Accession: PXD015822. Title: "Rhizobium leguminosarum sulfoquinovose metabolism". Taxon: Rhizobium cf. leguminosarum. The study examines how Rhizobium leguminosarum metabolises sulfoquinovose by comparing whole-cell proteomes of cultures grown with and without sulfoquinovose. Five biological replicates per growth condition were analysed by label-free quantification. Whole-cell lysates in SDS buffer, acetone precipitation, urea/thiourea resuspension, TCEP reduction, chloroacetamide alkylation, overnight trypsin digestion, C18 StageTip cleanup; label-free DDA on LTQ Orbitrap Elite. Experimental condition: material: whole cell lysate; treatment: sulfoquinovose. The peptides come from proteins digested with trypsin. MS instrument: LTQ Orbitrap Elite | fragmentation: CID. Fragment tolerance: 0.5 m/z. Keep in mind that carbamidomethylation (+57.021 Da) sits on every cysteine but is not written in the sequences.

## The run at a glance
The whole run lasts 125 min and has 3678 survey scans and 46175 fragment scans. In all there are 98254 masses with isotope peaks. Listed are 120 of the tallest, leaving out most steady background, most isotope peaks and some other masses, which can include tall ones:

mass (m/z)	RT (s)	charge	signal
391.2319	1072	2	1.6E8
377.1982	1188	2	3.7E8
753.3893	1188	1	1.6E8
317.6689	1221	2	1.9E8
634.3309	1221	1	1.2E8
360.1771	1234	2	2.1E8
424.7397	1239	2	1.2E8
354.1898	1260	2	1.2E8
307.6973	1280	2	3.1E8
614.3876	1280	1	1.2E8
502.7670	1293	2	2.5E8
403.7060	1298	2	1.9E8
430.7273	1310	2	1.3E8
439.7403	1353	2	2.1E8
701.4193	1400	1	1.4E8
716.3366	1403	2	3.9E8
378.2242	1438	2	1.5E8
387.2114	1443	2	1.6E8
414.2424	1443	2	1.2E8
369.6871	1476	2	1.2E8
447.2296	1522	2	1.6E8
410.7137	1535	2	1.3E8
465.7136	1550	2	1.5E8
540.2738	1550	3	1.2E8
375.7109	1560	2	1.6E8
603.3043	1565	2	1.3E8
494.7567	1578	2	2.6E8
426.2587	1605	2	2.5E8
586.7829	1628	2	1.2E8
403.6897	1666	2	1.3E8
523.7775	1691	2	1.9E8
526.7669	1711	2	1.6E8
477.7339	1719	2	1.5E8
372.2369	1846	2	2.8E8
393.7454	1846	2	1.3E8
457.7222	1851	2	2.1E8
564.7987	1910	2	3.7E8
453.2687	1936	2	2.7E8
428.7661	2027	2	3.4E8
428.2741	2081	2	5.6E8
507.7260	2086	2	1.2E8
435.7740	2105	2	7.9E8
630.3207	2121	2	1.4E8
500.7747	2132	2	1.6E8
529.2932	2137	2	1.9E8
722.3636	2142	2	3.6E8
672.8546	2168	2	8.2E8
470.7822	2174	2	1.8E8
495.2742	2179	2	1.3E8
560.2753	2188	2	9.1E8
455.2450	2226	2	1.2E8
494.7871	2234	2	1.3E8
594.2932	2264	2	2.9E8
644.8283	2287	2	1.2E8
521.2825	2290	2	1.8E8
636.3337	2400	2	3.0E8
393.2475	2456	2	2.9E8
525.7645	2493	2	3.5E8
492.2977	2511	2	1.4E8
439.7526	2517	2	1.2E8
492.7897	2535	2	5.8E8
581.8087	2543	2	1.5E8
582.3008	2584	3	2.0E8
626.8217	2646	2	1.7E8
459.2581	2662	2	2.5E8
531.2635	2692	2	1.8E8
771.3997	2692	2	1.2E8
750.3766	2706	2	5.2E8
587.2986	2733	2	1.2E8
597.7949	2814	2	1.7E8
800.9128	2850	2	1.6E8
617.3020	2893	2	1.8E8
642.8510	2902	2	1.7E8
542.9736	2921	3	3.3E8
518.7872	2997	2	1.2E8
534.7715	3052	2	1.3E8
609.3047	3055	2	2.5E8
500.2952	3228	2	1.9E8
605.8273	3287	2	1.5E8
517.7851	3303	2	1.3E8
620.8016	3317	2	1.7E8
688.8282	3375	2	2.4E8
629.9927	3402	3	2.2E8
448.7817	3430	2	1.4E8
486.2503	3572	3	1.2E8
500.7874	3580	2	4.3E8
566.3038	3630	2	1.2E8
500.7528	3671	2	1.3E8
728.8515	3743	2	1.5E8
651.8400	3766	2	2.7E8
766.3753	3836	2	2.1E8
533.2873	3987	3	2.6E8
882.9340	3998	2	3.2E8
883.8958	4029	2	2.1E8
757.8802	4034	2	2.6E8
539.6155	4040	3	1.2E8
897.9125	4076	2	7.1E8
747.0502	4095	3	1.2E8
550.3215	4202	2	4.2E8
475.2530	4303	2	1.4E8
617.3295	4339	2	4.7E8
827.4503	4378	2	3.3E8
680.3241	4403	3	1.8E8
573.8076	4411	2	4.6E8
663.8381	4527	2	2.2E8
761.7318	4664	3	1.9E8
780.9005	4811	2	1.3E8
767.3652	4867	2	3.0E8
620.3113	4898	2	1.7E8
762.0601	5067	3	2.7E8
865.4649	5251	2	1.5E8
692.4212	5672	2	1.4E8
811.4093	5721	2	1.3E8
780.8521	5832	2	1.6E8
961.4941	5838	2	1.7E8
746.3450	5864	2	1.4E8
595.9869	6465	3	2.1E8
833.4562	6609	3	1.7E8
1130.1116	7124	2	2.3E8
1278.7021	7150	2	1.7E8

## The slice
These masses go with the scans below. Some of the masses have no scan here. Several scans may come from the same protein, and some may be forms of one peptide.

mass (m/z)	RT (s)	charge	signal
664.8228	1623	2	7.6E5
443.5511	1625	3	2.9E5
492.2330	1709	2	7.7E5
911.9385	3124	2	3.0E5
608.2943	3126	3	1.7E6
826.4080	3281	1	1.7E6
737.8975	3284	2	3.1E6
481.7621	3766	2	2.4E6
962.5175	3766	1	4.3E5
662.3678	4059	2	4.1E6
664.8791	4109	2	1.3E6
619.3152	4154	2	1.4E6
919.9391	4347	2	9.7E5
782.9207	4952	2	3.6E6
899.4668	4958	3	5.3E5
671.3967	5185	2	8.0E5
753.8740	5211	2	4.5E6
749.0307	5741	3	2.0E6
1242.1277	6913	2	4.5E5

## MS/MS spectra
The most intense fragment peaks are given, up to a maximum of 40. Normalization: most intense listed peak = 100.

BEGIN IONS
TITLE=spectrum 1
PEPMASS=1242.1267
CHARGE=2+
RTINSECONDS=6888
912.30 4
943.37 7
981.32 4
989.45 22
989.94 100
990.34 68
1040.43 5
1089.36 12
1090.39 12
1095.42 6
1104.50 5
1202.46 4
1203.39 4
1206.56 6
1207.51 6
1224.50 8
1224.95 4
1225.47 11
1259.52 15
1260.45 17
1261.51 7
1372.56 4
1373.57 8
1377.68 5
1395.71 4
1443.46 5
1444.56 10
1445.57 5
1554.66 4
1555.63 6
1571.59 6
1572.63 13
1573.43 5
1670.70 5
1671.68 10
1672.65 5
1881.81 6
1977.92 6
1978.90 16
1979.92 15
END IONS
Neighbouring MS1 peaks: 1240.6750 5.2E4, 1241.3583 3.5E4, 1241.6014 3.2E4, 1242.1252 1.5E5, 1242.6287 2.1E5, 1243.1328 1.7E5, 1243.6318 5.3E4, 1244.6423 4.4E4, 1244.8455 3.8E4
Peaks accounted for:
* 1089.36 = y9
* 1202.46 = y10 +L
* 1259.52 = y11 +G
* 1372.56 = y12 +I
* 1443.46 = y13 +A
* 1571.59 = y14 +Q
* 1670.70 = y15 +V
* 1977.92 = y18 +PPI
* 989.94 = y18^2+
* 912.30 = b9
* 1040.43 = b10 +Q
* 1224.50 = b12 +AI
* 1554.66 = y14-NH3
* 1206.56 = b12-H2O
* 1207.51 = b12-NH3
* 1377.68 = b14-NH3
Shortlist:
1. FEAGTPPIVQAIGLGYALDYMEK, probability 0.90

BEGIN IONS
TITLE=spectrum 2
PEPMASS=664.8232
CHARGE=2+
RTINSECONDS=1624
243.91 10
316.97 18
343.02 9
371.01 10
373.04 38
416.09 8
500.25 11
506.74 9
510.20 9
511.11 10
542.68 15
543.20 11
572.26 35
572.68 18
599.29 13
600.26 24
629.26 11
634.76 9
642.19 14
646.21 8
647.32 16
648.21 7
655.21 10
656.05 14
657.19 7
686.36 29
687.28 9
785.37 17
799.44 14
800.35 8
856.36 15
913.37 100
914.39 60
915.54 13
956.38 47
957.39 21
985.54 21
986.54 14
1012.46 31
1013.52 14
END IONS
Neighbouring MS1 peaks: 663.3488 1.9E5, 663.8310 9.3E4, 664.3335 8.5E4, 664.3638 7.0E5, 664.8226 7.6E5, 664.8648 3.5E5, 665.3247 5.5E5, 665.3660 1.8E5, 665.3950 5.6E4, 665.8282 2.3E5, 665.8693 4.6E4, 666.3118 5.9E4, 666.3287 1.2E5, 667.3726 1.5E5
Peaks accounted for:
* 373.04 = y3 +PEK
* 510.20 = y4 +H
* 785.37 = y6 +QF
* 856.36 = y7 +A
* 913.37 = y8 +G
* 1012.46 = y9 +V
* 506.74 = y9^2+
* 572.26 = y10^2+ +M
* 629.26 = y11^2+ +N
* 316.97 = b3 +ANM
* 416.09 = b4 +V
* 956.38 = b9
* 655.21 = b7-NH3
* 656.05 = prec-H2O^2+
* 914.39 = y8 isotope
* 957.39 = b9 isotope
* 1013.52 = y9 isotope
Shortlist:
1. ANMVGAQFHPEK, probability 0.99

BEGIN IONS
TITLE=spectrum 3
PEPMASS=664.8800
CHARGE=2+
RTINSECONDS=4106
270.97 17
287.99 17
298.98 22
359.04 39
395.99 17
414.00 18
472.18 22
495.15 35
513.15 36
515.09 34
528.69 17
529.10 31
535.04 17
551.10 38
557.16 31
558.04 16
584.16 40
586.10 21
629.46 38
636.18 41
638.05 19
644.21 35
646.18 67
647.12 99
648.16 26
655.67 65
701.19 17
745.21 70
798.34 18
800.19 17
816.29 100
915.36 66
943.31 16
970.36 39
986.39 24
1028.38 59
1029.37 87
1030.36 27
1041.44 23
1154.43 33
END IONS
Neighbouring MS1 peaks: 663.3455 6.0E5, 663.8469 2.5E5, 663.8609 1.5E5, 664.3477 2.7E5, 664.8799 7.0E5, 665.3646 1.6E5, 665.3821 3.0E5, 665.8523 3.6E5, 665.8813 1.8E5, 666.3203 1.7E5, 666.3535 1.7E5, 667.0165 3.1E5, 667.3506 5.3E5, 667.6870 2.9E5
Peaks accounted for:
* 287.99 = y2 +LR
* 359.04 = y3 +A
* 472.18 = y4 +L
* 529.10 = y5 +G
* 644.21 = y6 +D
* 745.21 = y7 +T
* 816.29 = y8 +A
* 915.36 = y9 +V
* 986.39 = y10 +A
* 636.18 = y13^2+ +TAL
* 414.00 = b5
* 513.15 = b6 +V
* 584.16 = b7 +A
* 800.19 = b9 +TD
* 970.36 = b11 +GL
* 1041.44 = b12 +A
* 1154.43 = b13 +L
* 270.97 = y2-NH3
* 798.34 = y8-H2O
* 395.99 = b5-H2O
* 495.15 = b6-H2O
* 655.67 = prec-H2O^2+
Shortlist:
1. GTALAVATDGLALR, probability 0.99

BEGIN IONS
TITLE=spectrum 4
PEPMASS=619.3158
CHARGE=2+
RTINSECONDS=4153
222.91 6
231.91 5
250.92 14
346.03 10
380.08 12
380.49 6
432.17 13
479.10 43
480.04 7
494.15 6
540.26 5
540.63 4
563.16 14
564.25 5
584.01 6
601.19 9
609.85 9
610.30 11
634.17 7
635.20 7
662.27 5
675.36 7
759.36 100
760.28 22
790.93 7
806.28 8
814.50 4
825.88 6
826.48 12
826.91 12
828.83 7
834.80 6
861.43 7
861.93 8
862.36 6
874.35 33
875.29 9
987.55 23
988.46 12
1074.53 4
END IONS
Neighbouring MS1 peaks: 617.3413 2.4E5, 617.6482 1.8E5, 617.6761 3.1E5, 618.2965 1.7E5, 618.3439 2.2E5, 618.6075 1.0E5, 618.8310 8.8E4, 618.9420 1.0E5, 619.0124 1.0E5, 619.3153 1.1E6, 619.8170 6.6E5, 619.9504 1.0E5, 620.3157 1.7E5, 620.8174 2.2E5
Peaks accounted for:
* 231.91 = y2 +GR
* 432.17 = y4 +SI
* 563.16 = y5 +M
* 662.27 = y6 +V
* 759.36 = y7 +P
* 380.08 = y7^2+
* 874.35 = y8 +D
* 987.55 = y9 +L
* 494.15 = y9^2+
* 1074.53 = y10 +S
* 250.92 = b2 +YS
* 479.10 = b4 +LD
* 675.36 = b6 +PV
* 806.28 = b7 +M
* 346.03 = b3-H2O
* 222.91 = a2
* 610.30 = prec-H2O^2+
* 480.04 = b4 isotope
* 564.25 = y5 isotope
* 760.28 = y7 isotope
* 988.46 = y9 isotope
Shortlist:
1. YSLDPVMSIGR, probability 0.99

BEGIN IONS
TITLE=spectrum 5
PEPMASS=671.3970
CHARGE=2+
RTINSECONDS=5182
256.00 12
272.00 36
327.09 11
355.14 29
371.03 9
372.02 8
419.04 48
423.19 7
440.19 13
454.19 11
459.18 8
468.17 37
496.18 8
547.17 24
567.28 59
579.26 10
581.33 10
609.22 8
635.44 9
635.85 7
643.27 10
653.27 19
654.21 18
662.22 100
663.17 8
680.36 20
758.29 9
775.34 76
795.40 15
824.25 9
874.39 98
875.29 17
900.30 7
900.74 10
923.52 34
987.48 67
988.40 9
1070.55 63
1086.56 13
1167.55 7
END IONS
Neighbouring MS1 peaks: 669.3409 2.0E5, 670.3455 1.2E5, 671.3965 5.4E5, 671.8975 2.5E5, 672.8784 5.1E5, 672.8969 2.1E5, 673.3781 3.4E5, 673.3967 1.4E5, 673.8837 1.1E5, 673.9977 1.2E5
Peaks accounted for:
* 272.00 = y2 +PR
* 419.04 = y3 +F
* 547.17 = y4 +Q
* 775.34 = y6 +LD
* 874.39 = y7 +V
* 987.48 = y8 +I
* 1086.56 = y9 +V
* 579.26 = y10^2+ +A
* 256.00 = b3 +LAA
* 355.14 = b4 +V
* 468.17 = b5 +I
* 567.28 = b6 +V
* 680.36 = b7 +L
* 795.40 = b8 +D
* 923.52 = b9 +Q
* 1070.55 = b10 +F
* 1167.55 = b11 +P
* 758.29 = y6-NH3
* 327.09 = a4
* 440.19 = a5
* 875.29 = y7 isotope
* 988.40 = y8 isotope
Shortlist:
1. LAAVIVLDQFPR, probability 0.99

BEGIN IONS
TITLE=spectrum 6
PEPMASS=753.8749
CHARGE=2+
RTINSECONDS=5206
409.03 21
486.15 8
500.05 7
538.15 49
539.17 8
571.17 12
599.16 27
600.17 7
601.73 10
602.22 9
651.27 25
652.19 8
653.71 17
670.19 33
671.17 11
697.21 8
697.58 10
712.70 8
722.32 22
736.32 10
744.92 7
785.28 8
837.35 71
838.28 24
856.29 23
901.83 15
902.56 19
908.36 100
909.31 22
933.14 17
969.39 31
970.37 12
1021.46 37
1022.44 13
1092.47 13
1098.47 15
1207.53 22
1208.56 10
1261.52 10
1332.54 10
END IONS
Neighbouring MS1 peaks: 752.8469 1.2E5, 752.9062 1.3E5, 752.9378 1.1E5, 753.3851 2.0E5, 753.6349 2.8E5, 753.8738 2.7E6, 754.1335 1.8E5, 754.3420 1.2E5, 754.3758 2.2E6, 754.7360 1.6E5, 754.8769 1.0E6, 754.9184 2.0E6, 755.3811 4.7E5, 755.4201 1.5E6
Peaks accounted for:
* 409.03 = y3 +YAR
* 538.15 = y4 +E
* 651.27 = y5 +L
* 722.32 = y6 +A
* 837.35 = y7 +D
* 908.36 = y8 +A
* 1021.46 = y9 +L
* 1092.47 = y10 +A
* 1207.53 = y11 +D
* 653.71 = y12^2+ +V
* 486.15 = b5
* 599.16 = b6 +L
* 670.19 = b7 +A
* 785.28 = b8 +D
* 856.29 = b9 +A
* 969.39 = b10 +L
* 1098.47 = b11 +E
* 1261.52 = b12 +Y
* 1332.54 = b13 +A
* 571.17 = a6
* 744.92 = prec-H2O^2+
* 539.17 = y4 isotope
* 600.17 = b6 isotope
* 652.19 = y5 isotope
* 671.17 = b7 isotope
* 909.31 = y8 isotope
* 970.37 = b10 isotope
* 1022.44 = y9 isotope
* 1208.56 = y11 isotope
Shortlist:
1. AEVDALADALEYAR, probability 0.99

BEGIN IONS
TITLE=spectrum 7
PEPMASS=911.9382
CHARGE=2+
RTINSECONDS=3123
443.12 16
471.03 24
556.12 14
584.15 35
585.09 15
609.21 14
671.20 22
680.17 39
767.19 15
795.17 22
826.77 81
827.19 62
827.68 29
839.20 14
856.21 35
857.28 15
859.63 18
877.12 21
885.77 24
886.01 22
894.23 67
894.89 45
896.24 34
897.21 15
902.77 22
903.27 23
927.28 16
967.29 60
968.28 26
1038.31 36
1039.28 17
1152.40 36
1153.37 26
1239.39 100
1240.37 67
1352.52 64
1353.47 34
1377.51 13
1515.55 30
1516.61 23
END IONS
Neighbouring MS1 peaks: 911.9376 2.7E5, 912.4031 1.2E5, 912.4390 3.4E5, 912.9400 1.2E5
Peaks accounted for:
* 609.21 = y5
* 680.17 = y6 +A
* 795.17 = y7 +D
* 896.24 = y8 +T
* 967.29 = y9 +A
* 1038.31 = y10 +A
* 1152.40 = y11 +N
* 1239.39 = y12 +S
* 1352.52 = y13 +L
* 1515.55 = y14 +Y
* 826.77 = y15^2+ +H
* 471.03 = b4
* 584.15 = b5 +L
* 671.20 = b6 +S
* 856.21 = b8 +NA
* 927.28 = b9 +A
* 1377.51 = b13
* 767.19 = b7-H2O
* 839.20 = b8-NH3
* 443.12 = a4
* 556.12 = a5
* 902.77 = prec-H2O^2+
* 585.09 = b5 isotope
* 857.28 = b8 isotope
* 897.21 = y8 isotope
* 968.28 = y9 isotope
* 1039.28 = y10 isotope
* 1153.37 = y11 isotope
* 1240.37 = y12 isotope
* 1353.47 = y13 isotope
* 1516.61 = y14 isotope
Shortlist:
1. GLHYLSNAATDAYEAAR, probability 0.99

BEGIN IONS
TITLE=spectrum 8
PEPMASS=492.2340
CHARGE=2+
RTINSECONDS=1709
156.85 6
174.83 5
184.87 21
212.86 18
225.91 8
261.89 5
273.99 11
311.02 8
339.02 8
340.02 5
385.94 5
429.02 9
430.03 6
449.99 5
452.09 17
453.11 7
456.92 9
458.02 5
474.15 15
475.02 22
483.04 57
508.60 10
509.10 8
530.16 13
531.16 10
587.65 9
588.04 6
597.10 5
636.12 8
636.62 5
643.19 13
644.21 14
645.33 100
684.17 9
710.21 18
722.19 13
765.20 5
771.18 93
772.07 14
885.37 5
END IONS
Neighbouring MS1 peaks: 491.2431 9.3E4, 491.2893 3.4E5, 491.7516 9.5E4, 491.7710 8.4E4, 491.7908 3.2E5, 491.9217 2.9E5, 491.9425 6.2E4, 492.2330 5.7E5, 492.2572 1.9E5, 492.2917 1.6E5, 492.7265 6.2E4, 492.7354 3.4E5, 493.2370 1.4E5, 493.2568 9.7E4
Peaks accounted for:
* 174.83 = y1 +R
* 449.99 = y3 +CD
* 597.10 = y4 +F
* 684.17 = y5 +S
* 771.18 = y6 +S
* 212.86 = b2 +LV
* 184.87 = a2
* 483.04 = prec-H2O^2+
* 772.07 = y6 isotope
Shortlist:
1. LVSSFCDR, probability 0.80

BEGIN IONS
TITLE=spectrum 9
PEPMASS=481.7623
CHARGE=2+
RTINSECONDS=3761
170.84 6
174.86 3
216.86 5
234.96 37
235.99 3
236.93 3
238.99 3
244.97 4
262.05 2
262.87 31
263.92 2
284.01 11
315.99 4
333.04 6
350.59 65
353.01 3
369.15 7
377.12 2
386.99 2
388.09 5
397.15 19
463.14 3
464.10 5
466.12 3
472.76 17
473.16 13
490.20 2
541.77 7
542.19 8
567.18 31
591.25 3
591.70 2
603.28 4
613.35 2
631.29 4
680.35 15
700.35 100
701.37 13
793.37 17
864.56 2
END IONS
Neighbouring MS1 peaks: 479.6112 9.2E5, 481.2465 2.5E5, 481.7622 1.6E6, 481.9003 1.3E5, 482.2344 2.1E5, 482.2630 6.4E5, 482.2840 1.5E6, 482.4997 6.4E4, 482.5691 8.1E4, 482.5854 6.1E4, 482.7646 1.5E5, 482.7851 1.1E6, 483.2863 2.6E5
Peaks accounted for:
* 377.12 = y3 +TEK
* 490.20 = y4 +L
* 603.28 = y5 +I
* 700.35 = y6 +P
* 350.59 = y6^2+
* 262.87 = b2 +DF
* 244.97 = b2-H2O
* 234.96 = a2
* 472.76 = prec-H2O^2+
* 701.37 = y6 isotope
Shortlist:
1. DFPILTEK, probability 0.95

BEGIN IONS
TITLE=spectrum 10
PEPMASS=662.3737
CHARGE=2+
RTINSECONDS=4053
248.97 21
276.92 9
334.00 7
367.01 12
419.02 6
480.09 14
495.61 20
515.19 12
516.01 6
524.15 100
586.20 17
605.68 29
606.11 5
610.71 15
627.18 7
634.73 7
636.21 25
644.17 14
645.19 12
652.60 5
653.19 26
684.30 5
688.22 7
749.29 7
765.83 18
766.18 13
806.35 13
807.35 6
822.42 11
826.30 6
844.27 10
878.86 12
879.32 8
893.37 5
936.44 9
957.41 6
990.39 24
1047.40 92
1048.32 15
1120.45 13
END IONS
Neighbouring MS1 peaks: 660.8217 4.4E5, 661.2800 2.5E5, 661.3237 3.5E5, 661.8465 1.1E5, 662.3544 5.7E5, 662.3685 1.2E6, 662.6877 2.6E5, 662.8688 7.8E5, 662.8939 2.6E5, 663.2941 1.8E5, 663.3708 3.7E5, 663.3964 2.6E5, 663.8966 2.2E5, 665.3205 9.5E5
Peaks accounted for:
* 367.01 = y3 +YGK
* 480.09 = y4 +L
* 636.21 = y6 +GV
* 749.29 = y7 +I
* 806.35 = y8 +G
* 893.37 = y9 +S
* 990.39 = y10 +P
* 495.61 = y10^2+
* 1047.40 = y11 +G
* 524.15 = y11^2+
* 605.68 = y12^2+ +Y
* 276.92 = b2 +LY
* 334.00 = b3 +G
* 688.22 = b7
* 844.27 = b9 +GV
* 957.41 = b10 +L
* 1120.45 = b11 +Y
* 515.19 = y11-H2O^2+
* 826.30 = b9-H2O
* 248.97 = a2
* 653.19 = prec-H2O^2+
* 807.35 = y8 isotope
* 1048.32 = y11 isotope
Shortlist:
1. LYGPSGIGVLYGK, probability 0.90

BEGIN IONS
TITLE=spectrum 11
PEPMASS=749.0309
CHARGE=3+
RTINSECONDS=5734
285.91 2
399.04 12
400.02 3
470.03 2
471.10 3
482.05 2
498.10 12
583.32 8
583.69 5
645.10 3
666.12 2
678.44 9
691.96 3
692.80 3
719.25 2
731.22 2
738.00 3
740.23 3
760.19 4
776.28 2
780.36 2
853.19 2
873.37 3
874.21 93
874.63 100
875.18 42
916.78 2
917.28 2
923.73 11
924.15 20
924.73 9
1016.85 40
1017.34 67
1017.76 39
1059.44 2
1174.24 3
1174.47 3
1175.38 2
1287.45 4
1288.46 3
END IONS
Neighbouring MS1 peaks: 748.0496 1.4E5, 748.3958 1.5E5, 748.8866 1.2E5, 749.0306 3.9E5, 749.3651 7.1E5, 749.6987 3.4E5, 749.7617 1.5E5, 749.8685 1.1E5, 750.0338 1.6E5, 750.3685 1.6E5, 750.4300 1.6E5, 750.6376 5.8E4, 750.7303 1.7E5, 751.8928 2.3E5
Peaks accounted for:
* 780.36 = y6
* 917.28 = y7 +H
* 776.28 = y13^2+
* 874.63 = y15^2+ +PV
* 583.32 = y15^3+
* 923.73 = y16^2+ +V
* 1017.34 = y17^2+ +W
* 678.44 = y17^3+
* 399.04 = b3 +LVW
* 498.10 = b4 +V
* 1174.47 = y10-H2O
* 400.02 = b3 isotope
Shortlist:
1. LVWVPVDDEGAFHIEDFEK, probability 0.90

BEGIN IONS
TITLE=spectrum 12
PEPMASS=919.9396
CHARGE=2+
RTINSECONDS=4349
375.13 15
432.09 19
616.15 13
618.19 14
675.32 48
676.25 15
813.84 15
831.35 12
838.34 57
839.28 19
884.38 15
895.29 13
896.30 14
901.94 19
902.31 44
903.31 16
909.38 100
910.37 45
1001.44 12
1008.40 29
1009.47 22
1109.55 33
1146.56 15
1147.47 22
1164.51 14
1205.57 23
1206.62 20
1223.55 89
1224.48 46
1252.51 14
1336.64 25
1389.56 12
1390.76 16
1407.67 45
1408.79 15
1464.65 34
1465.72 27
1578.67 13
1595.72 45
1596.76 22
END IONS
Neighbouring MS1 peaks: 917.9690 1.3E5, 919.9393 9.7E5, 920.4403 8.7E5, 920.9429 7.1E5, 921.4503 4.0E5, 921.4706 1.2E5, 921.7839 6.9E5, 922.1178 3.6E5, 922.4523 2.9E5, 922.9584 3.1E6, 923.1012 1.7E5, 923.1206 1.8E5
Peaks accounted for:
* 375.13 = y3 +MPK
* 618.19 = y5 +WG
* 675.32 = y6 +G
* 838.34 = y7 +Y
* 909.38 = y8 +A
* 1008.40 = y9 +V
* 1109.55 = y10 +T
* 1223.55 = y11 +N
* 1336.64 = y12 +I
* 1407.67 = y13 +A
* 432.09 = b4
* 616.15 = b6 +AI
* 831.35 = b8 +NT
* 1001.44 = b10 +VA
* 1164.51 = b11 +Y
* 1464.65 = b14 +GWG
* 1595.72 = b15 +M
* 1205.57 = y11-H2O
* 1146.56 = b11-H2O
* 1147.47 = b11-NH3
* 1389.56 = b13-H2O
* 1578.67 = b15-NH3
* 676.25 = y6 isotope
* 839.28 = y7 isotope
* 910.37 = y8 isotope
* 1009.47 = y9 isotope
* 1206.62 = y11-H2O isotope
* 1224.48 = y11 isotope
* 1408.79 = y13 isotope
* 1465.72 = b14 isotope
* 1596.76 = b15 isotope
Shortlist:
1. NSTEAINTVAYGWGMPK, probability 0.99

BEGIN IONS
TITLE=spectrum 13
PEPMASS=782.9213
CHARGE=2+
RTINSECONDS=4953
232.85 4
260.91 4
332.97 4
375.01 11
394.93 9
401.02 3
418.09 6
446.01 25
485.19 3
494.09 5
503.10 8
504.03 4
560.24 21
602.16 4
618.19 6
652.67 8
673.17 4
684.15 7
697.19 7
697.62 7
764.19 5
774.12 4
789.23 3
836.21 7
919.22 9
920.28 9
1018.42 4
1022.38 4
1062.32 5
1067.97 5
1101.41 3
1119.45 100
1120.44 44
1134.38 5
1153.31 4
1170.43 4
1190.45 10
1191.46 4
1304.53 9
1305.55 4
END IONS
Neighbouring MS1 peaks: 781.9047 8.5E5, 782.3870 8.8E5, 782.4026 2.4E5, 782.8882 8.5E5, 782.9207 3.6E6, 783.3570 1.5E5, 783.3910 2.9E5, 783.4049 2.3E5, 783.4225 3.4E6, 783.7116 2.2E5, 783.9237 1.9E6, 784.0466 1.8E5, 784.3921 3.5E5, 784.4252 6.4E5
Peaks accounted for:
* 394.93 = y3 +FTK
* 494.09 = y4 +V
* 836.21 = y7 +NDI
* 1022.38 = y9 +SV
* 1119.45 = y10 +P
* 560.24 = y10^2+
* 1190.45 = y11 +A
* 1304.53 = y12 +N
* 652.67 = y12^2+
* 260.91 = b2 +FL
* 375.01 = b3 +N
* 446.01 = b4 +A
* 1170.43 = b11
* 1101.41 = y10-H2O
* 232.85 = a2
* 418.09 = a4
* 602.16 = a6
* 1120.44 = y10 isotope
* 1191.46 = y11 isotope
* 1305.55 = y12 isotope
Shortlist:
1. FLNAPSVNDIVFTK, probability 0.99

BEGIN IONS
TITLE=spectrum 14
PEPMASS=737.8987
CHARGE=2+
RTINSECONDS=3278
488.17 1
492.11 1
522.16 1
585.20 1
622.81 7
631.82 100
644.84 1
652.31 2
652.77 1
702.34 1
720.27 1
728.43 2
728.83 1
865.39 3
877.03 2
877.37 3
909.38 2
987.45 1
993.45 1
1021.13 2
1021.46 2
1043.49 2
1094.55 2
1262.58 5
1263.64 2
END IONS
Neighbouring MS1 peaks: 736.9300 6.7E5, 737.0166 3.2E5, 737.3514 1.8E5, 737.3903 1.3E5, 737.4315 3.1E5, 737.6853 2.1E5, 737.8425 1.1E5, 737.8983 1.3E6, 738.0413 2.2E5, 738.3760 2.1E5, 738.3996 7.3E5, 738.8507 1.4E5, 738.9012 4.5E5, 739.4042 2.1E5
Peaks accounted for:
* 865.39 = y7
* 1094.55 = y9 +TQ
* 1262.58 = y11 +PA
* 631.82 = y11^2+
* 987.45 = b9
* 622.81 = y11-H2O^2+
* 1263.64 = y11 isotope
Shortlist:
1. IVPATQYDVEAIR, probability 0.99

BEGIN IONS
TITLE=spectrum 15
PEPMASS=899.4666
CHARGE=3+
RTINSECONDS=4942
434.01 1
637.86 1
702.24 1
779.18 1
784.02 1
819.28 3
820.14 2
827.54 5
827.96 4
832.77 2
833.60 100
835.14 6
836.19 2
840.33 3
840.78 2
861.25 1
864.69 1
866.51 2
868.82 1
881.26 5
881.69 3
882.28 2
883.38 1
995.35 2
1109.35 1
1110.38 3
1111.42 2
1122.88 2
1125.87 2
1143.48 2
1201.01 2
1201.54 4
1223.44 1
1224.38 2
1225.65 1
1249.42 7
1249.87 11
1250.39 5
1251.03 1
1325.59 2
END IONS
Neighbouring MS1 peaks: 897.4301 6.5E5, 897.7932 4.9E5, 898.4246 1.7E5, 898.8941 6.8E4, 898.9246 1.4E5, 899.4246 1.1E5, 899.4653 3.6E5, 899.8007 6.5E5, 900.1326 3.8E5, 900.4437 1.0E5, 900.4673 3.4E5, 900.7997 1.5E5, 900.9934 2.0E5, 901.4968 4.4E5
Peaks accounted for: no assignments
Shortlist: unidentified

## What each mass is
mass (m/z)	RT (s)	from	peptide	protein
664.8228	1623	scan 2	ANMVGAQFHPEK	hisH
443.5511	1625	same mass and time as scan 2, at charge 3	ANMVGAQFHPEK	hisH
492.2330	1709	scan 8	LVSSFCDR (uncertain)	Peptide ABC transporter ATP-binding protein (A0A154IRN0), if the peptide is right
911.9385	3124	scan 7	GLHYLSNAATDAYEAAR	Cysteine desulfurase (A0A7Y2W694)
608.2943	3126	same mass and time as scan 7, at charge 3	GLHYLSNAATDAYEAAR	Cysteine desulfurase (A0A7Y2W694)
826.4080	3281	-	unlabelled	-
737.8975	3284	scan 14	IVPATQYDVEAIR	Cysteine desulfurase (A0A7Y2W694)
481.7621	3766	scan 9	DFPILTEK	Cysteine desulfurase (A0A7Y2W694)
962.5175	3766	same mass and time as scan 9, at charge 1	DFPILTEK	Cysteine desulfurase (A0A7Y2W694)
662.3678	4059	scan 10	LYGPSGIGVLYGK	Cysteine desulfurase (A0A7Y2W694)
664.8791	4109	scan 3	GTALAVATDGLALR	DUF924 domain-containing protein (A0A154IDG9)
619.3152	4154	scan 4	YSLDPVMSIGR	Peptide ABC transporter ATP-binding protein (A0A154IRN0)
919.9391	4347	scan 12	NSTEAINTVAYGWGMPK	Cysteine desulfurase (A0A7Y2W694)
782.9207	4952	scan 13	FLNAPSVNDIVFTK	Cysteine desulfurase (A0A7Y2W694)
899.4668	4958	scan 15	unlabelled	-
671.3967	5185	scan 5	LAAVIVLDQFPR	DUF924 domain-containing protein (A0A154IDG9)
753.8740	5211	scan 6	AEVDALADALEYAR	Cysteine desulfurase (A0A7Y2W694)
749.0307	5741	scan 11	LVWVPVDDEGAFHIEDFEK	Cysteine desulfurase (A0A7Y2W694)
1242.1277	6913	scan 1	FEAGTPPIVQAIGLGYALDYMEK	Cysteine desulfurase (A0A7Y2W694)

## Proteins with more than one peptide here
- Scans 1, 6, 7, 9, 10, 11, 12, 13 and 14: 9 peptides of Cysteine desulfurase (HLI17_17645, A0A7Y2W694, Rhizobium laguerreae). These scans cover residues 4-16, 18-25, 64-80, 86-116, 148-166, 234-246, 280-302 and 396-409 of its 413 residues.
- Scans 3 and 5: 2 peptides of DUF924 domain-containing protein (A4A59_26695, A0A154IDG9, Rhizobium leguminosarum). These scans cover residues 61-72 and 77-90 of its 183 residues.